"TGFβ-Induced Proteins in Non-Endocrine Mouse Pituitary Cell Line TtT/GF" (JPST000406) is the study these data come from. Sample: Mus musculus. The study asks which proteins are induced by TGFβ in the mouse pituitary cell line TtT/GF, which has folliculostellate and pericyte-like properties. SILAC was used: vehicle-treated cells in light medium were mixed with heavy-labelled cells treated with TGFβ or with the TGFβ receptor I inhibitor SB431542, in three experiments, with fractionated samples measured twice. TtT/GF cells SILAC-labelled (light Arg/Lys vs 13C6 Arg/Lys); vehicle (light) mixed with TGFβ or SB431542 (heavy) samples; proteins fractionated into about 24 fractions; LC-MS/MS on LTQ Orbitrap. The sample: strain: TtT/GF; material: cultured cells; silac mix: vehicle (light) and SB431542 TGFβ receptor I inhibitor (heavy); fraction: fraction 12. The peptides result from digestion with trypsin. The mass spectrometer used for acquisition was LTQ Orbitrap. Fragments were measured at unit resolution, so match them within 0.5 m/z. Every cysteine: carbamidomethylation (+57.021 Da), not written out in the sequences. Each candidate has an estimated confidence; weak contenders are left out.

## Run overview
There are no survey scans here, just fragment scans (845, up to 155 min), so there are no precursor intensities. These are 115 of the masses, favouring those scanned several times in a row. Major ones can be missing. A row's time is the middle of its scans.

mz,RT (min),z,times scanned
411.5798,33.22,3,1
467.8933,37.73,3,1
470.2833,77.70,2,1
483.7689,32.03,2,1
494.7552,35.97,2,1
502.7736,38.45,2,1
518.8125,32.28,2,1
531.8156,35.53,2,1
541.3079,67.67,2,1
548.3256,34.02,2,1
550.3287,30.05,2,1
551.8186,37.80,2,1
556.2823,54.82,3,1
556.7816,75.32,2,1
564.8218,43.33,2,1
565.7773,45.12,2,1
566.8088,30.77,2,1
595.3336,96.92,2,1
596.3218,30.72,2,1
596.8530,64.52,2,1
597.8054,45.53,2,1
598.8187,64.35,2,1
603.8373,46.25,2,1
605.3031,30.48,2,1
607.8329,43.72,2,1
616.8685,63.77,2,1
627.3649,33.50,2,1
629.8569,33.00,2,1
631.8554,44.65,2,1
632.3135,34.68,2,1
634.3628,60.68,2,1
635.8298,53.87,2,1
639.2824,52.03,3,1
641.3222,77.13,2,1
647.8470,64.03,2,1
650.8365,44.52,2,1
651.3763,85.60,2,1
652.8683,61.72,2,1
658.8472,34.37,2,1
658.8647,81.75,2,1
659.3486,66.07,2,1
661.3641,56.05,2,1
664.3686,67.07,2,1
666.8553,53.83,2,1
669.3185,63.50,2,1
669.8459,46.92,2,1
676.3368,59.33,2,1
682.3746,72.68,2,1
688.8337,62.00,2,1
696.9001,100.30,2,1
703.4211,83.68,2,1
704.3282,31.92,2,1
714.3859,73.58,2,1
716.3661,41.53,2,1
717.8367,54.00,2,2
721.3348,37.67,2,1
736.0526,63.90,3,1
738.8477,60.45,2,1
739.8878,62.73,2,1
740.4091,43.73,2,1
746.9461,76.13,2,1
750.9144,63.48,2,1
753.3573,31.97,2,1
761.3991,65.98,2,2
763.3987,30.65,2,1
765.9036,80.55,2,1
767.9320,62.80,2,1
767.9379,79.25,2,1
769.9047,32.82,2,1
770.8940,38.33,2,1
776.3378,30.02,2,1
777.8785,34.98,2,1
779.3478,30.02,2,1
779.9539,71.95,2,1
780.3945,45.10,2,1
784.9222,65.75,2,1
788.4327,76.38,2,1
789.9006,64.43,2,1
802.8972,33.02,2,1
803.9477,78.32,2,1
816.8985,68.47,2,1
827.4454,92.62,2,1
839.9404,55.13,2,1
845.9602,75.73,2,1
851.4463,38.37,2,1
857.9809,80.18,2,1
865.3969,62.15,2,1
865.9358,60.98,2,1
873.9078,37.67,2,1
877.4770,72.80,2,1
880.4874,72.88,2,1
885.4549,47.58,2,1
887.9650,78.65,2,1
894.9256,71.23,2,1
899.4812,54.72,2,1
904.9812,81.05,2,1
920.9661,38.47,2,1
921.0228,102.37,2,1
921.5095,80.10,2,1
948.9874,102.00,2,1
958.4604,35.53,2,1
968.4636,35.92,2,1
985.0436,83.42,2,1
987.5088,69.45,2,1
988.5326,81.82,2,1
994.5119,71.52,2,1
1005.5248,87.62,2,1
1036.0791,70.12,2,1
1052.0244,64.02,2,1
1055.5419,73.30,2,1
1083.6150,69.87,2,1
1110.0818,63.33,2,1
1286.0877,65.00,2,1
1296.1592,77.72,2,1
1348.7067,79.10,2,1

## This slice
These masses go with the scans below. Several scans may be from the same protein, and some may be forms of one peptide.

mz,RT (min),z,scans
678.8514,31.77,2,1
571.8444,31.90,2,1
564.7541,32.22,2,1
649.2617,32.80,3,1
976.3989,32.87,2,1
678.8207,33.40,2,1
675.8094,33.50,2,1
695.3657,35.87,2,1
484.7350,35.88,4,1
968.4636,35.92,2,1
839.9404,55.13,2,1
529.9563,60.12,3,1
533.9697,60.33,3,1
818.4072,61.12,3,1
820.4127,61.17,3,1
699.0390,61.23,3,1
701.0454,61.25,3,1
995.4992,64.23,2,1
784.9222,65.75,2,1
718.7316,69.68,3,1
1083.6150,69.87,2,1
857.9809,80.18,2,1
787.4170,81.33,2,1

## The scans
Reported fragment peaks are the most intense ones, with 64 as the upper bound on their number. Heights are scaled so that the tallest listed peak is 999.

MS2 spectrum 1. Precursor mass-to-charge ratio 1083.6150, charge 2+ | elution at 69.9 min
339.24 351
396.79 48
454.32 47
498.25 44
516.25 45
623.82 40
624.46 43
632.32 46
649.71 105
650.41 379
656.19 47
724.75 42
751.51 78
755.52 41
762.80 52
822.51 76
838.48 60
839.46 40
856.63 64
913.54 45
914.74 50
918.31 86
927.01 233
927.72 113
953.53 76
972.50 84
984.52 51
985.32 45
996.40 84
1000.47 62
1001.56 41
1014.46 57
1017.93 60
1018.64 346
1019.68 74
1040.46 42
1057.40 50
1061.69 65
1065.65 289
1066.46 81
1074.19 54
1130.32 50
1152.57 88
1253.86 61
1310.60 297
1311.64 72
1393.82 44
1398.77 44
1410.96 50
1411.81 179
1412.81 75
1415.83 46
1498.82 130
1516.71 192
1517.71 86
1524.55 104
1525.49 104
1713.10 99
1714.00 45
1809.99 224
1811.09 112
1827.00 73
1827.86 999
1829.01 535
Matches: {"VVDSLQLTGTK[+6.0201]PVATPVDWK[+6.0201]": "99%"}
What each peak is:
m/z 339.24: y2
m/z 454.32: y3
m/z 650.41: y5
m/z 751.51: y6
m/z 822.51: y7
m/z 1018.64: y9
m/z 1152.57: y10
m/z 1253.86: y11
m/z 1310.60: y12
m/z 1411.81: y13
m/z 927.01: y17++
m/z 984.52: y18++
m/z 755.52: b7
m/z 856.63: b8
m/z 913.54: b9
m/z 1014.46: b10
m/z 1415.83: b14
m/z 1516.71: b15
m/z 1713.10: b17
m/z 1827.86: b18
m/z 632.32: y5-H2O
m/z 1000.47: y9-H2O
m/z 1393.82: y13-H2O
m/z 918.31: y17-H2O++
m/z 624.46: b6-H2O
m/z 838.48: b8-H2O
m/z 996.40: b10-H2O
m/z 1398.77: b14-NH3
m/z 1498.82: b15-H2O
m/z 1809.99: b18-H2O
m/z 1019.68: y9 isotope
m/z 1311.64: y12 isotope
m/z 1412.81: y13 isotope
m/z 1517.71: b15 isotope
m/z 1714.00: b17 isotope
m/z 1829.01: b18 isotope

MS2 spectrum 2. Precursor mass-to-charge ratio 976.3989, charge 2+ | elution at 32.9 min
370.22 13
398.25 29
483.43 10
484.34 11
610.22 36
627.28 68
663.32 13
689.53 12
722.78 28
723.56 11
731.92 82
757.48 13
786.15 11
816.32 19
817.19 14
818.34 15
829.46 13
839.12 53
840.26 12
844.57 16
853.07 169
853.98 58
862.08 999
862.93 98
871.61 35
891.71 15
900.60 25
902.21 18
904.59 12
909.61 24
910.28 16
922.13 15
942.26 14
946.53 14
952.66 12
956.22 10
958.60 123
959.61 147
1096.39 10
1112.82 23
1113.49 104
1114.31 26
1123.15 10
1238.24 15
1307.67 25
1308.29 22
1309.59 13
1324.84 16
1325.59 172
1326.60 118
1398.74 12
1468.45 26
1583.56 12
Matches: {"NDPYHPDHFNCANCGK[+6.0201]": "99%"}
What each peak is:
m/z 370.22: y3
m/z 1113.49: y9
m/z 1325.59: y11
m/z 731.92: y12++
m/z 862.08: y14++
m/z 627.28: b5
m/z 1468.45: b12
m/z 900.60: b15++
m/z 1307.67: y11-H2O
m/z 722.78: y12-H2O++
m/z 853.07: y14-H2O++
m/z 610.22: b5-NH3
m/z 1114.31: y9 isotope
m/z 1326.60: y11 isotope

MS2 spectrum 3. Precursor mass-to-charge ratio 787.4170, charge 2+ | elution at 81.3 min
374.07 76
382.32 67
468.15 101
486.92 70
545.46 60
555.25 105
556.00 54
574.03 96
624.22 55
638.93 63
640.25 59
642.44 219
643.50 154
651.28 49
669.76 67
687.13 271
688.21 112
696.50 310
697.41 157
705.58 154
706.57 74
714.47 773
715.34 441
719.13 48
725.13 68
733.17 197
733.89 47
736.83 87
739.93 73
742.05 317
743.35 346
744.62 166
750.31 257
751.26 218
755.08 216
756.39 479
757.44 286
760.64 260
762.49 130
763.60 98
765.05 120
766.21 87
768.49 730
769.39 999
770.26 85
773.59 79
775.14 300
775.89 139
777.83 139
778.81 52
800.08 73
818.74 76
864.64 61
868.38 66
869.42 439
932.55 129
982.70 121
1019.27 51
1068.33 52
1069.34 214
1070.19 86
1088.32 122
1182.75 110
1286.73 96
Matches: {"EMMLSIINSSITTK[+6.0201]": "99%"}
What each peak is:
m/z 468.15: y4
m/z 555.25: y5
m/z 642.44: y6
m/z 756.39: y7
m/z 869.42: y8
m/z 982.70: y9
m/z 1182.75: y11
m/z 932.55: b8
m/z 1019.27: b9
m/z 624.22: y6-H2O
m/z 374.07: b3-H2O
m/z 574.03: b5-H2O
m/z 687.13: b6-H2O
m/z 688.21: b6-H2O isotope
m/z 757.44: y7 isotope

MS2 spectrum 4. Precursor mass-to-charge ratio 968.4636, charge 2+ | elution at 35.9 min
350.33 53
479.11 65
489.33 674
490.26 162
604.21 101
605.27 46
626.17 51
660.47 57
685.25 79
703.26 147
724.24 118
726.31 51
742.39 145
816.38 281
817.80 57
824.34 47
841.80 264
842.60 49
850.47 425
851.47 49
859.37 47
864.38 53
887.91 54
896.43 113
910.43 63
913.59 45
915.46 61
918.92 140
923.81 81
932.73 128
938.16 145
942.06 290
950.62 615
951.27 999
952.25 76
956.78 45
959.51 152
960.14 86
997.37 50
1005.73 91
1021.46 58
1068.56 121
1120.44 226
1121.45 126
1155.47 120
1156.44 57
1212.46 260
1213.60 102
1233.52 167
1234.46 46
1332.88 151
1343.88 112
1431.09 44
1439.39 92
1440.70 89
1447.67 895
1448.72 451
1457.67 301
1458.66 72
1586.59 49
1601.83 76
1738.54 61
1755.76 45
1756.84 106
Matches: {"VHLENMGSHDIVDGNHR[+6.0201]": "99%"}
What each peak is:
m/z 489.33: y4
m/z 604.21: y5
m/z 703.26: y6
m/z 816.38: y7
m/z 1068.56: y9
m/z 1155.47: y10
m/z 1212.46: y11
m/z 1457.67: y13
m/z 1586.59: y14
m/z 850.47: y15++
m/z 918.92: y16++
m/z 350.33: b3
m/z 479.11: b4
m/z 724.24: b6
m/z 1120.44: b10
m/z 1233.52: b11
m/z 1447.67: b13
m/z 1755.76: b16
m/z 685.25: y6-H2O
m/z 913.59: y8-H2O
m/z 1440.70: y13-NH3
m/z 1601.83: b15-NH3
m/z 1738.54: b16-NH3
m/z 959.51: parent-H2O++
m/z 490.26: y4 isotope
m/z 605.27: y5 isotope
m/z 1121.45: b10 isotope
m/z 1156.44: y10 isotope
m/z 1213.60: y11 isotope
m/z 1234.46: b11 isotope
m/z 1448.72: b13 isotope
m/z 1458.66: y13 isotope

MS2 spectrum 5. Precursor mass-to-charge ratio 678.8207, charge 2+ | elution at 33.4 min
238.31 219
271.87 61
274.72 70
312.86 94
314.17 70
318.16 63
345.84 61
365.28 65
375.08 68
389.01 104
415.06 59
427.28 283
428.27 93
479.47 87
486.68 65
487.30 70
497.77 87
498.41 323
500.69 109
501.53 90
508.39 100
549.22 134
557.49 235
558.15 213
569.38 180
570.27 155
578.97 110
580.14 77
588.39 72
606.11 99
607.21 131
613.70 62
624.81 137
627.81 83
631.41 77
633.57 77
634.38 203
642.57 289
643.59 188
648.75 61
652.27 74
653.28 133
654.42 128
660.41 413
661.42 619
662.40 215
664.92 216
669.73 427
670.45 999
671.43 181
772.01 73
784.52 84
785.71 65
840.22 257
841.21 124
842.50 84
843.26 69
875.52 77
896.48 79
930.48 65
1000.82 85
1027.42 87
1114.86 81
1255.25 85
Matches: {"LENCGITAANCK[+6.0201]": "99%"}
What each peak is:
m/z 427.28: y3
m/z 498.41: y4
m/z 569.38: y5
m/z 670.45: y6
m/z 930.48: b9
m/z 842.50: b8-NH3
m/z 669.73: parent-H2O++
m/z 428.27: y3 isotope
m/z 671.43: y6 isotope

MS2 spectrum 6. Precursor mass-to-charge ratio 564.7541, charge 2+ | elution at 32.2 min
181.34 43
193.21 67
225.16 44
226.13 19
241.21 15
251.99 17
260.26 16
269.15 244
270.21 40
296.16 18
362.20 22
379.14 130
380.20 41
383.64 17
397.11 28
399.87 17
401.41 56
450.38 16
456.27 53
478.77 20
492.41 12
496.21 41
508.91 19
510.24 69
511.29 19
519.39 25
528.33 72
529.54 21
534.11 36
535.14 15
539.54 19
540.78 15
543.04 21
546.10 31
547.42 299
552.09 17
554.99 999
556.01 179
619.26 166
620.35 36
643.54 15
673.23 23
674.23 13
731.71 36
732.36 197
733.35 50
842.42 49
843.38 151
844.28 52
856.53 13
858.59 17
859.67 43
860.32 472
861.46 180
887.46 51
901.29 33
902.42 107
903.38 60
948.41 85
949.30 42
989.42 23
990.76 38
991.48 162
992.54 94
Matches: {"HMQLYCDR[+6.0201]": "99%"}
What each peak is:
m/z 296.16: y2
m/z 456.27: y3
m/z 619.26: y4
m/z 732.36: y5
m/z 860.32: y6
m/z 991.48: y7
m/z 496.21: y7++
m/z 269.15: b2
m/z 397.11: b3
m/z 510.24: b4
m/z 673.23: b5
m/z 948.41: b7
m/z 842.42: y6-H2O
m/z 843.38: y6-NH3
m/z 379.14: b3-H2O
m/z 511.29: b4 isotope
m/z 620.35: y4 isotope
m/z 733.35: y5 isotope
m/z 844.28: y6-NH3 isotope
m/z 861.46: y6 isotope
m/z 949.30: b7 isotope
m/z 992.54: y7 isotope

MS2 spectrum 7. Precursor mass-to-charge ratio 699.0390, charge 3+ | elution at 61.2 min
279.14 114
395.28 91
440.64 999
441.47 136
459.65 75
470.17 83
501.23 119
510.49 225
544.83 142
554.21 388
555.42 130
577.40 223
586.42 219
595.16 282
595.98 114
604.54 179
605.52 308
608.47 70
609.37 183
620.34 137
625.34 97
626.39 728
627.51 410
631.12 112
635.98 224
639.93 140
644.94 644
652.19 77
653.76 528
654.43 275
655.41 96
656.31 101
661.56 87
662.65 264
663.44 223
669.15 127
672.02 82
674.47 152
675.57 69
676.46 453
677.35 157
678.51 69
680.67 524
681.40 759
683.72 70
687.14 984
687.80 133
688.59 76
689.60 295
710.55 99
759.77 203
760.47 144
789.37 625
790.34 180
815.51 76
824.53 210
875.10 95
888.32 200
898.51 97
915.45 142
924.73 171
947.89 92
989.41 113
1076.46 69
Matches: {"LSGGHSLHETSTVLVETVTK": "99%"}
What each peak is:
m/z 577.40: y5
m/z 676.46: y6
m/z 888.32: y8
m/z 989.41: y9
m/z 1076.46: y10
m/z 947.89: y18++
m/z 661.56: y19+++
m/z 652.19: b7
m/z 459.65: b9++
m/z 510.49: b10++
m/z 554.21: b11++
m/z 604.54: b12++
m/z 710.55: b14++
m/z 759.77: b15++
m/z 824.53: b16++
m/z 875.10: b17++
m/z 924.73: b18++
m/z 544.83: b11-H2O++
m/z 815.51: b16-H2O++
m/z 915.45: b18-H2O++
m/z 395.28: b8++ or y7++
m/z 644.94: b13-H2O++ or y12-H2O++
m/z 653.76: b13++ or y12++
m/z 789.37: y7 or b8
m/z 677.35: y6 isotope

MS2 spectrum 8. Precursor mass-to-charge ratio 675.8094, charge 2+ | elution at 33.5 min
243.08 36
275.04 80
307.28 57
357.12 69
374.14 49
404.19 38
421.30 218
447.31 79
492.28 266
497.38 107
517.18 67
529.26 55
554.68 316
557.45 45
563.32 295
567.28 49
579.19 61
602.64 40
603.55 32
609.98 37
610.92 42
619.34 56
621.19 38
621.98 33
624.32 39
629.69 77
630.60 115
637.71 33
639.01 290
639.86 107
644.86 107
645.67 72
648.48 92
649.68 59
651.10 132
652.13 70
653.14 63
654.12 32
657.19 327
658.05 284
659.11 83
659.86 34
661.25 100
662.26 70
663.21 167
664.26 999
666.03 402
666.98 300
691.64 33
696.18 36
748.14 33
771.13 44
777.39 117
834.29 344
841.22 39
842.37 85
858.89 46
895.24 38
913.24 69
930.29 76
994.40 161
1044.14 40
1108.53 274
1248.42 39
Compared with scan 5, the neutral mass is about 6.02 Da lighter. The peaks in common include scan 5's b9. Moved by the same mass: that scan's y3 to 421.30, y4 to 492.28, y5 to 563.32, y6 to 664.26.
Matches: {"LENCGITAANCK": "99%"}
What each peak is:
m/z 307.28: y2
m/z 421.30: y3
m/z 492.28: y4
m/z 563.32: y5
m/z 664.26: y6
m/z 777.39: y7
m/z 834.29: y8
m/z 994.40: y9
m/z 1108.53: y10
m/z 554.68: y10++
m/z 619.34: y11++
m/z 243.08: b2
m/z 357.12: b3
m/z 517.18: b4
m/z 930.29: b9
m/z 404.19: y3-NH3
m/z 842.37: b8-NH3

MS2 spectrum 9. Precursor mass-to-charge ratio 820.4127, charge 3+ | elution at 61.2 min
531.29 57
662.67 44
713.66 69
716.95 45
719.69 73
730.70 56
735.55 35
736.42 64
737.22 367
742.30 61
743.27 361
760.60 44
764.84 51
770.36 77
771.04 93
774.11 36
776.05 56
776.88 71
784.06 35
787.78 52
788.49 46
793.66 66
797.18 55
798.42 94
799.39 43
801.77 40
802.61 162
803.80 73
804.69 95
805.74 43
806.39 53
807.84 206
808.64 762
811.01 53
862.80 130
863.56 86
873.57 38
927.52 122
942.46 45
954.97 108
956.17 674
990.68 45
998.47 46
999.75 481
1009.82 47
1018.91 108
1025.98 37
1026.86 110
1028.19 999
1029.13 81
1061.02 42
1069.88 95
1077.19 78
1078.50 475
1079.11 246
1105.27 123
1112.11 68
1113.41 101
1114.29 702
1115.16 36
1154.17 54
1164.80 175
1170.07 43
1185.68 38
Matches: {"MTATGSGENSTVAEHLIAQHSAIK[+6.0201]": "99%"}
What each peak is:
m/z 873.57: y8
m/z 862.80: y16++
m/z 927.52: y17++
m/z 956.17: y18++
m/z 999.75: y19++
m/z 1028.19: y20++
m/z 1078.50: y21++
m/z 1114.29: y22++
m/z 743.27: y22+++
m/z 1164.80: y23++
m/z 737.22: b15++
m/z 1154.17: b23++
m/z 1105.27: y22-H2O++
m/z 1018.91: b20++ or y20-H2O++

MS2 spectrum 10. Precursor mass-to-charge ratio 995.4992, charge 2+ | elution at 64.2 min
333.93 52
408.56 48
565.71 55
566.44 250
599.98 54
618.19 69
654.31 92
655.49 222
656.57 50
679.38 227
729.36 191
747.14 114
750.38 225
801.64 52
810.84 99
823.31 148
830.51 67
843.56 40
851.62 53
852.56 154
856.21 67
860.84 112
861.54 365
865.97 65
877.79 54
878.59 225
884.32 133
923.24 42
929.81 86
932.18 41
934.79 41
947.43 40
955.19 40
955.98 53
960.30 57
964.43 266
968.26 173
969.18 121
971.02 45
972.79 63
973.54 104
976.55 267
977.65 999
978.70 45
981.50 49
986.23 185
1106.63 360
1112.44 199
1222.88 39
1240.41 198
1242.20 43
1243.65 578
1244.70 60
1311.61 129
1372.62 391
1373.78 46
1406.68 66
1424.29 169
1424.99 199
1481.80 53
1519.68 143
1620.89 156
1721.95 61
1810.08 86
Matches: {"MHTTFEHDIQALGTQVR[+6.0201]": "99%"}
What each peak is:
m/z 566.44: y5
m/z 679.38: y6
m/z 750.38: y7
m/z 878.59: y8
m/z 1106.63: y10
m/z 1243.65: y11
m/z 1372.62: y12
m/z 1519.68: y13
m/z 1620.89: y14
m/z 810.84: y14++
m/z 1721.95: y15
m/z 861.54: y15++
m/z 929.81: y16++
m/z 618.19: b5
m/z 747.14: b6
m/z 884.32: b7
m/z 1112.44: b9
m/z 1240.41: b10
m/z 1311.61: b11
m/z 1481.80: b13
m/z 973.54: y9-H2O
m/z 852.56: y15-H2O++
m/z 729.36: b6-H2O
m/z 981.50: b8-H2O
m/z 1406.68: b12-H2O
m/z 986.23: parent-H2O++
m/z 1244.70: y11 isotope
m/z 1373.78: y12 isotope

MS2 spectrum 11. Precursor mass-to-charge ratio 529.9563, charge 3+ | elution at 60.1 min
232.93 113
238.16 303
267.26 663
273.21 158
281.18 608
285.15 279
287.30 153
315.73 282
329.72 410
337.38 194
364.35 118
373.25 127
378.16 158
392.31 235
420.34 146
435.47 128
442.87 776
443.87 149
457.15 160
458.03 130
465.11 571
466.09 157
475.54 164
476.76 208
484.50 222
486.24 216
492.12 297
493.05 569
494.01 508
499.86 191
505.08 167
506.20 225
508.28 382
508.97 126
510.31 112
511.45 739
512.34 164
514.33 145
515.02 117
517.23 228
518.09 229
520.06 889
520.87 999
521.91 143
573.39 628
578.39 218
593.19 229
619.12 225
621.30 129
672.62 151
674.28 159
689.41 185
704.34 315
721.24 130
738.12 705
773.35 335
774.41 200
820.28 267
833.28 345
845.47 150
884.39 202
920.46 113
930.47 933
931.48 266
Matches: {"LPRPPPPEMPESLK": "99%"}
What each peak is:
m/z 573.39: y5
m/z 287.30: y5++
m/z 704.34: y6
m/z 833.28: y7
m/z 930.47: y8
m/z 514.33: y9++
m/z 689.41: y12++
m/z 738.12: y13++
m/z 232.93: b4++
m/z 281.18: b5++
m/z 329.72: b6++
m/z 378.16: b7++
m/z 884.39: b8
m/z 442.87: b8++
m/z 508.28: b9++
m/z 621.30: b11++
m/z 931.48: y8 isotope

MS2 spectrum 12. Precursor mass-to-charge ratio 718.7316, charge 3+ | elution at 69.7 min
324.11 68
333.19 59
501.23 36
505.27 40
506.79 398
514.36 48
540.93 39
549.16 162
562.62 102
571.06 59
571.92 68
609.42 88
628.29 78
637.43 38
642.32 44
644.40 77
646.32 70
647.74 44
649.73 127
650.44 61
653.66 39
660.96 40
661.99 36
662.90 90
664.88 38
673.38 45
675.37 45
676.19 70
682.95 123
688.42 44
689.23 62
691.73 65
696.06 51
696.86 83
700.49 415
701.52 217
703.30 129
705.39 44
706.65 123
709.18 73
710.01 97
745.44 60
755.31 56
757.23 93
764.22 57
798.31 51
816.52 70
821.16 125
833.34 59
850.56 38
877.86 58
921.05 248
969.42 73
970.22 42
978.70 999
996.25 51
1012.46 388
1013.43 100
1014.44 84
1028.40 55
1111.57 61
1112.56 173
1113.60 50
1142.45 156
Relative to scan 1, this peptide measures about 12.04 Da lighter. The peaks in common include that scan's b7. Moved by the same mass, divided by the ion's charge: that scan's y17++ to 921.05, y18++ to 978.70.
Matches: {"VVDSLQLTGTKPVATPVDWK": "99%"}
What each peak is:
m/z 333.19: y2
m/z 644.40: y5
m/z 745.44: y6
m/z 816.52: y7
m/z 1012.46: y9
m/z 506.79: y9++
m/z 649.73: y12++
m/z 700.49: y13++
m/z 757.23: y14++
m/z 821.16: y15++
m/z 921.05: y17++
m/z 978.70: y18++
m/z 514.36: b5
m/z 642.32: b6
m/z 755.31: b7
m/z 1142.45: b11
m/z 571.92: b11++
m/z 705.39: b14++
m/z 798.31: y7-H2O
m/z 696.86: b14-NH3++ or b14-H2O++
m/z 1013.43: y9 isotope

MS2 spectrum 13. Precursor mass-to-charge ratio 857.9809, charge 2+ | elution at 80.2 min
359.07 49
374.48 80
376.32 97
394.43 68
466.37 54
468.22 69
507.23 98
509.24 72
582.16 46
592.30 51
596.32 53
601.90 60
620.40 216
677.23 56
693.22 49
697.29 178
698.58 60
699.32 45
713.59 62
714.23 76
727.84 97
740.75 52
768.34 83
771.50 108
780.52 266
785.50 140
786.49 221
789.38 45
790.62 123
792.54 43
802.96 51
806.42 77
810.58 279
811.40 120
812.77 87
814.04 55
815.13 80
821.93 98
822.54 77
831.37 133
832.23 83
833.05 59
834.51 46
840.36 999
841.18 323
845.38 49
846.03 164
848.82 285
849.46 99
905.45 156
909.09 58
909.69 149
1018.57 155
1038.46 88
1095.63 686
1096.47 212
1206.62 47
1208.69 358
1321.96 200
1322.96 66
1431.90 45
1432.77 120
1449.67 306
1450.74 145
Matches: {"HQQLLGEVLTQLSSR[+6.0201]": "99%"}
What each peak is:
m/z 468.22: y4
m/z 596.32: y5
m/z 697.29: y6
m/z 810.58: y7
m/z 909.69: y8
m/z 1038.46: y9
m/z 1095.63: y10
m/z 1208.69: y11
m/z 1321.96: y12
m/z 1449.67: y13
m/z 507.23: b4
m/z 620.40: b5
m/z 677.23: b6
m/z 806.42: b7
m/z 905.45: b8
m/z 1018.57: b9
m/z 792.54: y7-H2O
m/z 1431.90: y13-H2O
m/z 1432.77: y13-NH3
m/z 780.52: y14-H2O++
m/z 376.32: b3-H2O
m/z 592.30: a5
m/z 848.82: parent-H2O++
m/z 811.40: y7 isotope
m/z 1096.47: y10 isotope
m/z 1322.96: y12 isotope
m/z 1450.74: y13 isotope

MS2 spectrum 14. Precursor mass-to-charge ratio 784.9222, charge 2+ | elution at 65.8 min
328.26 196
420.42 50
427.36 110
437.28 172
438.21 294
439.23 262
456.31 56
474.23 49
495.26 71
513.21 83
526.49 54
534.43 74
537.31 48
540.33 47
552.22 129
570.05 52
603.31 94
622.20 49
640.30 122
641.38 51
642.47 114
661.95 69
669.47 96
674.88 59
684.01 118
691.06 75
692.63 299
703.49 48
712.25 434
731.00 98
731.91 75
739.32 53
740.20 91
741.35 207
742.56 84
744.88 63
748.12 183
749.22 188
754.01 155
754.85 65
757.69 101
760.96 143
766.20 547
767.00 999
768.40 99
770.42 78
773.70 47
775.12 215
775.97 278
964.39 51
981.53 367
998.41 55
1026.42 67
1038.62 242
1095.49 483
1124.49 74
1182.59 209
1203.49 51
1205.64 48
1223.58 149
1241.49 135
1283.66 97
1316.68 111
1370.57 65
Matches: {"ALTTSGGPENTLVFR[+6.0201]": "99%"}
What each peak is:
m/z 328.26: y2
m/z 427.36: y3
m/z 540.33: y4
m/z 981.53: y8
m/z 1038.62: y9
m/z 1095.49: y10
m/z 1182.59: y11
m/z 1283.66: y12
m/z 642.47: y12++
m/z 474.23: b5
m/z 1241.49: b13
m/z 964.39: y8-NH3
m/z 684.01: y13-H2O++
m/z 456.31: b5-H2O
m/z 513.21: b6-H2O
m/z 1124.49: b12-H2O
m/z 1223.58: b13-H2O
m/z 1370.57: b14-H2O
m/z 775.97: parent-H2O++

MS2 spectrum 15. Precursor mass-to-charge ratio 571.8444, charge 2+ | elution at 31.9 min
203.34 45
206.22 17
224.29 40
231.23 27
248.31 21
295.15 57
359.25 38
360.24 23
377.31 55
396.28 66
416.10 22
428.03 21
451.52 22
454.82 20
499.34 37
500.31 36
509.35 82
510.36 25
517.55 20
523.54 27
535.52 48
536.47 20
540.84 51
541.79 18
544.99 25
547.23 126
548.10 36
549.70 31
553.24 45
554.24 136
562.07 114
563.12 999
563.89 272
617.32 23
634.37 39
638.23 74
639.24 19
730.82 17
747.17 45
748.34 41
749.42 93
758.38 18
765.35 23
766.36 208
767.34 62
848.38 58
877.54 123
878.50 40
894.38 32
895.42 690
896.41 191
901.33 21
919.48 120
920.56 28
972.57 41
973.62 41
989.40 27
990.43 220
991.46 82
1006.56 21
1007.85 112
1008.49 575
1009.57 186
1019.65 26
Matches: {"K[+6.0201]IEQELTAAK[+6.0201]": "99%"}
What each peak is:
m/z 295.15: y3
m/z 396.28: y4
m/z 509.35: y5
m/z 638.23: y6
m/z 766.36: y7
m/z 895.42: y8
m/z 1008.49: y9
m/z 377.31: b3
m/z 634.37: b5
m/z 848.38: b7
m/z 919.48: b8
m/z 990.43: b9
m/z 749.42: y7-NH3
m/z 231.23: b2-NH3
m/z 359.25: b3-H2O
m/z 617.32: b5-NH3
m/z 972.57: b9-H2O
m/z 563.12: parent-H2O++
m/z 510.36: y5 isotope
m/z 639.24: y6 isotope
m/z 767.34: y7 isotope
m/z 896.41: y8 isotope
m/z 920.56: b8 isotope
m/z 1009.57: y9 isotope

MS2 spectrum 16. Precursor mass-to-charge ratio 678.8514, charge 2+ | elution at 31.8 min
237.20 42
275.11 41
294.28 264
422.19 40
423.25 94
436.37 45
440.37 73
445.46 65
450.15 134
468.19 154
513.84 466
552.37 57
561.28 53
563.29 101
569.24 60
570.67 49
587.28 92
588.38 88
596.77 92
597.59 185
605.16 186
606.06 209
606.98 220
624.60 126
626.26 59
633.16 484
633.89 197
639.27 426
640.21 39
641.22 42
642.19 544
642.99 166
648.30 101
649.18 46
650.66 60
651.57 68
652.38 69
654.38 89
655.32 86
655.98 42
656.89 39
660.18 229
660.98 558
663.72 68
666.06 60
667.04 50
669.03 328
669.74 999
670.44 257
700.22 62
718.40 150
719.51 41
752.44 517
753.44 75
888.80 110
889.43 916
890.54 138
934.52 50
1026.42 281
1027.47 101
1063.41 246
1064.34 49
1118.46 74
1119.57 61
Matches: {"GSSVHHLSEELR[+6.0201]": "99%"}
What each peak is:
m/z 294.28: y2
m/z 423.25: y3
m/z 552.37: y4
m/z 639.27: y5
m/z 752.44: y6
m/z 889.43: y7
m/z 445.46: y7++
m/z 1026.42: y8
m/z 513.84: y8++
m/z 563.29: y9++
m/z 606.98: y10++
m/z 468.19: b5
m/z 605.16: b6
m/z 718.40: b7
m/z 934.52: b9
m/z 1063.41: b10
m/z 450.15: b5-H2O
m/z 587.28: b6-H2O
m/z 700.22: b7-H2O
m/z 440.37: a5
m/z 669.74: parent-H2O++
m/z 640.21: y5 isotope
m/z 719.51: b7 isotope
m/z 753.44: y6 isotope
m/z 890.54: y7 isotope
m/z 1027.47: y8 isotope
m/z 1064.34: b10 isotope

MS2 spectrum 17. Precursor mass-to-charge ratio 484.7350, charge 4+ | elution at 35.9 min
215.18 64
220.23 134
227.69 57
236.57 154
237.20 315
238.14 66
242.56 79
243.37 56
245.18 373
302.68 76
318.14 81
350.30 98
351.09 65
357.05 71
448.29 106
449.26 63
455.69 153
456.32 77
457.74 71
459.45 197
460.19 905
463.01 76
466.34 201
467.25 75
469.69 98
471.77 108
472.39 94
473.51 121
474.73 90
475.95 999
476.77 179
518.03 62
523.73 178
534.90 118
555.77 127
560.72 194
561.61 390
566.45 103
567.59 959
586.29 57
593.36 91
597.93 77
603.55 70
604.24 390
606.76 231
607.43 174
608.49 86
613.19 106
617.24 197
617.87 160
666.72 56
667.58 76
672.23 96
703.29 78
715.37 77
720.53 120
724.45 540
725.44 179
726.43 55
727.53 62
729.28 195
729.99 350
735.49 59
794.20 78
The same neutral mass as scan 4, at another charge and at about the same time. Recurring here: scan 4's b3, y5 and y6.
Matches: {"VHLENMGSHDIVDGNHR[+6.0201]": "99%"}
What each peak is:
m/z 318.14: y2
m/z 245.18: y4++
m/z 604.24: y5
m/z 703.29: y6
m/z 466.34: y8++
m/z 534.90: y9++
m/z 606.76: y11++
m/z 672.23: y12++
m/z 729.28: y13++
m/z 794.20: y14++
m/z 567.59: y15+++
m/z 613.19: y16+++
m/z 237.20: b2
m/z 350.30: b3
m/z 593.36: b5
m/z 560.72: b10++
m/z 617.24: b11++
m/z 724.45: b6 or b13++

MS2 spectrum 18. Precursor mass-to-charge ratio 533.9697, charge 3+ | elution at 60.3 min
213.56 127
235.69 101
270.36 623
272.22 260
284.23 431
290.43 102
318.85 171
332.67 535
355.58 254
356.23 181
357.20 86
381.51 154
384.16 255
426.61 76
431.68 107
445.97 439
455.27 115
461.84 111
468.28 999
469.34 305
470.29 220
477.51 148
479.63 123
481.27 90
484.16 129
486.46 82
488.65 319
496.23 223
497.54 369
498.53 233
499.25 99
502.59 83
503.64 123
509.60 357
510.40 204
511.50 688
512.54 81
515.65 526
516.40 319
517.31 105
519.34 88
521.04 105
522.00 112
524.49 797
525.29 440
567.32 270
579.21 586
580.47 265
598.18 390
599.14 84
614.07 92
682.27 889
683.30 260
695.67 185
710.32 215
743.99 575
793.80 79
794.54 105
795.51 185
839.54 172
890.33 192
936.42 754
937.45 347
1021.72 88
Matches: {"LPR[+6.0201]PPPPEMPESLK[+6.0201]": "99%"}
What each peak is:
m/z 579.21: y5
m/z 710.32: y6
m/z 839.54: y7
m/z 936.42: y8
m/z 695.67: y12++
m/z 743.99: y13++
m/z 235.69: b4++
m/z 567.32: b5
m/z 284.23: b5++
m/z 332.67: b6++
m/z 381.51: b7++
m/z 890.33: b8
m/z 445.97: b8++
m/z 511.50: b9++
m/z 937.45: y8 isotope

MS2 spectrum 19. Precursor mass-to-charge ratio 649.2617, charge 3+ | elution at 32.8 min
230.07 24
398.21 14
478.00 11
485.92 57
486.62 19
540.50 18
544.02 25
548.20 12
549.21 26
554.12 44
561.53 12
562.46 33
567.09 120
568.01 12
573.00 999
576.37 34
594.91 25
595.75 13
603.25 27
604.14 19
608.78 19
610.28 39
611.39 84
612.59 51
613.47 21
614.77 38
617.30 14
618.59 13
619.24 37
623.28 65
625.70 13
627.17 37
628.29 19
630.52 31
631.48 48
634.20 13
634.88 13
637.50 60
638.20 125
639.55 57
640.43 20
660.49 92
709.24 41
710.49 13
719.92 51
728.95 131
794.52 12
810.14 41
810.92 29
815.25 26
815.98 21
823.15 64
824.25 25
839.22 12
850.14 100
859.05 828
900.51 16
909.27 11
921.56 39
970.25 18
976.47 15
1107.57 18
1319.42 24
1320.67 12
Relative to scan 2, this peptide measures about 6.02 Da lighter. Shared peaks include that scan's b5. Moved by the same mass, divided by the ion's charge: that scan's y11 to 1319.42, y12++ to 728.95, y14++ to 859.05.
Matches: {"NDPYHPDHFNCANCGK": "99%"}
What each peak is:
m/z 549.21: y5
m/z 709.24: y6
m/z 823.15: y7
m/z 485.92: y8++
m/z 554.12: y9++
m/z 1319.42: y11
m/z 660.49: y11++
m/z 728.95: y12++
m/z 810.14: y13++
m/z 859.05: y14++
m/z 573.00: y14+++
m/z 230.07: b2
m/z 627.17: b5
m/z 562.46: b9++
m/z 619.24: b10++
m/z 719.92: y12-H2O++
m/z 567.09: y14-H2O+++
m/z 611.39: y15+++ or y10++
m/z 850.14: y14-H2O++ or y14-NH3++
m/z 628.29: b5 isotope
m/z 824.25: y7 isotope

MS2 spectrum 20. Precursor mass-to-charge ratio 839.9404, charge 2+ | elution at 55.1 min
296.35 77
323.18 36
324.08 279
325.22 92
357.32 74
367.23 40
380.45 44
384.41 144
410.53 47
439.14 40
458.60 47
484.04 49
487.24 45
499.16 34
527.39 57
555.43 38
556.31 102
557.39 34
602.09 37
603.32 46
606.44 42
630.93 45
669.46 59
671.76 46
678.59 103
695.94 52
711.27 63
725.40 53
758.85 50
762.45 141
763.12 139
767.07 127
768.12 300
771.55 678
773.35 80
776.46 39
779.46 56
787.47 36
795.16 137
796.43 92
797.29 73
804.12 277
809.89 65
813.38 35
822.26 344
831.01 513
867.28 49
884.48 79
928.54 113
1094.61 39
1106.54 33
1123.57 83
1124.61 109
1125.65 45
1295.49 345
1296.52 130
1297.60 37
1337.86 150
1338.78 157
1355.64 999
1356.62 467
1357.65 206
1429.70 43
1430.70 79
Matches: {"HWPFQVVNDGDK[+6.0201]PK[+6.0201]": "99%"}
What each peak is:
m/z 499.16: y4
m/z 556.31: y5
m/z 884.48: y8
m/z 1355.64: y12
m/z 678.59: y12++
m/z 771.55: y13++
m/z 324.08: b2
m/z 795.16: b6
m/z 1123.57: b9
m/z 1295.49: b11
m/z 1429.70: b12
m/z 367.23: y3-NH3
m/z 1094.61: y10-NH3
m/z 762.45: y13-H2O++
m/z 1106.54: b9-NH3
m/z 384.41: y3 or y7-H2O++
m/z 831.01: parent-H2O++
m/z 557.39: y5 isotope
m/z 1296.52: b11 isotope
m/z 1356.62: y12 isotope

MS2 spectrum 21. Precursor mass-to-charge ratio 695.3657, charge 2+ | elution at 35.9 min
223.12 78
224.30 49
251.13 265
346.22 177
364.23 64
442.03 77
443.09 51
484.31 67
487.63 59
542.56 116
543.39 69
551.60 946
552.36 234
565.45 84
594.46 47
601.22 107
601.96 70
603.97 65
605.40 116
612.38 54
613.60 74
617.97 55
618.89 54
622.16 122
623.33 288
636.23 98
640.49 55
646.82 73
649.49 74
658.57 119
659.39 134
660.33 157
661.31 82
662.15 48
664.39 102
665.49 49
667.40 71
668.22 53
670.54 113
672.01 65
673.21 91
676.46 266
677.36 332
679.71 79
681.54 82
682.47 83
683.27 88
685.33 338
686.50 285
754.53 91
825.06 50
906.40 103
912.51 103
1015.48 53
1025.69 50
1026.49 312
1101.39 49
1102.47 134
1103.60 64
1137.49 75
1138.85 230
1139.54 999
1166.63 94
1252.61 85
Matches: {"HIINSAAAQMEAK[+6.0201]": "99%"}
What each peak is:
m/z 484.31: y4
m/z 612.38: y5
m/z 683.27: y6
m/z 754.53: y7
m/z 912.51: y9
m/z 1026.49: y10
m/z 1139.54: y11
m/z 1252.61: y12
m/z 251.13: b2
m/z 364.23: b3
m/z 565.45: b5
m/z 636.23: b6
m/z 906.40: b9
m/z 1166.63: b11
m/z 346.22: b3-H2O
m/z 223.12: a2

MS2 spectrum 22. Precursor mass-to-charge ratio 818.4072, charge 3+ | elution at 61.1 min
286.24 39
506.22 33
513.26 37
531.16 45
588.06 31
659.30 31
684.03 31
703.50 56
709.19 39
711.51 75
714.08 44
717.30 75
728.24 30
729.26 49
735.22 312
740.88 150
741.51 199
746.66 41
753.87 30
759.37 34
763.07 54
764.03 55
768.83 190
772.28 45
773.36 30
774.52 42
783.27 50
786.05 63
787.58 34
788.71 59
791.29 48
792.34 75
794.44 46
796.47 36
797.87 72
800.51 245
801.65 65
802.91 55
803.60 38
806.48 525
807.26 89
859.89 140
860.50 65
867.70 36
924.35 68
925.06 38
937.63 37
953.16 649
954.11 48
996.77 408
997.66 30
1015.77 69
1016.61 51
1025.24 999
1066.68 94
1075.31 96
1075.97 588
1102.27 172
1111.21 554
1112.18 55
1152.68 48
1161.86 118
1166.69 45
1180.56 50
Compared with scan 9, this peptide measures about 6.02 Da lighter. Shifted by that mass, divided by the ion's charge: scan 9's y8 to 867.70, y16++ to 859.89, y18++ to 953.16, y19++ to 996.77, y20++ to 1025.24.
Matches: {"MTATGSGENSTVAEHLIAQHSAIK": "99%"}
What each peak is:
m/z 867.70: y8
m/z 802.91: y15++
m/z 859.89: y16++
m/z 953.16: y18++
m/z 996.77: y19++
m/z 1025.24: y20++
m/z 1075.97: y21++
m/z 1111.21: y22++
m/z 741.51: y22+++
m/z 1161.86: y23++
m/z 735.22: b8
m/z 1066.68: y21-H2O++
m/z 1102.27: y22-H2O++
m/z 768.83: y23-H2O+++

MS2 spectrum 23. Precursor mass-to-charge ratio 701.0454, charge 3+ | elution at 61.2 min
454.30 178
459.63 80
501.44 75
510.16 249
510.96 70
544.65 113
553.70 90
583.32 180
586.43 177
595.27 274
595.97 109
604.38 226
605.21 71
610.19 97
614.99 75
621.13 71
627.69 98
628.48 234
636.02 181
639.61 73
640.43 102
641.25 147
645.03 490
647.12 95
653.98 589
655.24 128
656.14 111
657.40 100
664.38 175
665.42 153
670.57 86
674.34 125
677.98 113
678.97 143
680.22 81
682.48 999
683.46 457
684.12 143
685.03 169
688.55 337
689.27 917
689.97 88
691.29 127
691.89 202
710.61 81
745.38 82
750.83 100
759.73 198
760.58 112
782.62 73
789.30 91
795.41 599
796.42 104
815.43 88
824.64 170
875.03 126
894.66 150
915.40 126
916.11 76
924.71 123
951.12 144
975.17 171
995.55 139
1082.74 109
Relative to scan 7, this peptide measures about 6.02 Da heavier. Recurring here: scan 7's b9++, b10++, b12++, b14++, b16++, b17++ and b18++. Moved by the same mass: scan 7's y5 to 583.32, y6 to 682.48, y8 to 894.66, y9 to 995.55, y10 to 1082.74.
Matches: {"LSGGHSLHETSTVLVETVTK[+6.0201]": "99%"}
What each peak is:
m/z 454.30: y4
m/z 583.32: y5
m/z 682.48: y6
m/z 795.41: y7
m/z 894.66: y8
m/z 995.55: y9
m/z 1082.74: y10
m/z 951.12: y18++
m/z 789.30: b8
m/z 459.63: b9++
m/z 510.16: b10++
m/z 553.70: b11++
m/z 604.38: b12++
m/z 653.98: b13++
m/z 710.61: b14++
m/z 824.64: b16++
m/z 875.03: b17++
m/z 924.71: b18++
m/z 975.17: b19++
m/z 664.38: y6-H2O
m/z 501.44: b10-H2O++
m/z 645.03: b13-H2O++
m/z 683.46: y6 isotope
m/z 796.42: y7 isotope

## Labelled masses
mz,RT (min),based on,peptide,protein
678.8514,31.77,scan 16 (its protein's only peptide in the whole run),GSSVHHLSEELR[+6.0201],Eppk1 (rests on one peptide)
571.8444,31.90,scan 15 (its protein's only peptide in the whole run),K[+6.0201]IEQELTAAK[+6.0201],Chmp4b (rests on one peptide)
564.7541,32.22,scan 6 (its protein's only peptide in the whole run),HMQLYCDR[+6.0201],Mcm5 (rests on one peptide)
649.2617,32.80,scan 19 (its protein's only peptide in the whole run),NDPYHPDHFNCANCGK,Lims1 (rests on one peptide)
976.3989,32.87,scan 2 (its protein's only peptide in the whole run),NDPYHPDHFNCANCGK[+6.0201],Lims1 (rests on one peptide)
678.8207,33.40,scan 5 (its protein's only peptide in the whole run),LENCGITAANCK[+6.0201],Rnh1 (rests on one peptide)
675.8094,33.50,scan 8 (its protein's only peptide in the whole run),LENCGITAANCK,Rnh1 (rests on one peptide)
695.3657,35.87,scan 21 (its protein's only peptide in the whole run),HIINSAAAQMEAK[+6.0201],Mroh1 (rests on one peptide)
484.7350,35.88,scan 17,VHLENMGSHDIVDGNHR[+6.0201],Sptbn1 (or a close relative)
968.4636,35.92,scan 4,VHLENMGSHDIVDGNHR[+6.0201],Sptbn1 (or a close relative)
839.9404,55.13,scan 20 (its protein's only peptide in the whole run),HWPFQVVNDGDK[+6.0201]PK[+6.0201],Hspa1a (or a close relative) (rests on one peptide)
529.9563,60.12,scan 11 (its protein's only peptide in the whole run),LPRPPPPEMPESLK,Slc25a3 (rests on one peptide)
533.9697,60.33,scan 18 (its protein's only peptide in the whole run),LPR[+6.0201]PPPPEMPESLK[+6.0201],Slc25a3 (rests on one peptide)
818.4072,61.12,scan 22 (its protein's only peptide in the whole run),MTATGSGENSTVAEHLIAQHSAIK,Cops6 (rests on one peptide)
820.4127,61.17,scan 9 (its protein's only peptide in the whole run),MTATGSGENSTVAEHLIAQHSAIK[+6.0201],Cops6 (rests on one peptide)
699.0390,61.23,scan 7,LSGGHSLHETSTVLVETVTK,Flnc
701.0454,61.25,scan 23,LSGGHSLHETSTVLVETVTK[+6.0201],Flnc
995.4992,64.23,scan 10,MHTTFEHDIQALGTQVR[+6.0201],Sptbn1
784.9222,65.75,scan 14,ALTTSGGPENTLVFR[+6.0201],Kank2
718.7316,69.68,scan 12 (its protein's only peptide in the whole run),VVDSLQLTGTKPVATPVDWK,Prdx6 (rests on one peptide)
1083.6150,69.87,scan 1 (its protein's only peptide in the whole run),VVDSLQLTGTK[+6.0201]PVATPVDWK[+6.0201],Prdx6 (rests on one peptide)
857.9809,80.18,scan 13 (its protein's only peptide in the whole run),HQQLLGEVLTQLSSR[+6.0201],Cul1 (rests on one peptide)
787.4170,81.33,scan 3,EMMLSIINSSITTK[+6.0201],Cct3

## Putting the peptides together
- Scans 4, 10 and 17: 2 peptides of Spectrin beta chain, non-erythrocytic 1 (Sptbn1, Q62261). These scans cover residues 128-144 and 1845-1861 of its 2363 residues. 1 of the peptides could also come from a close relative.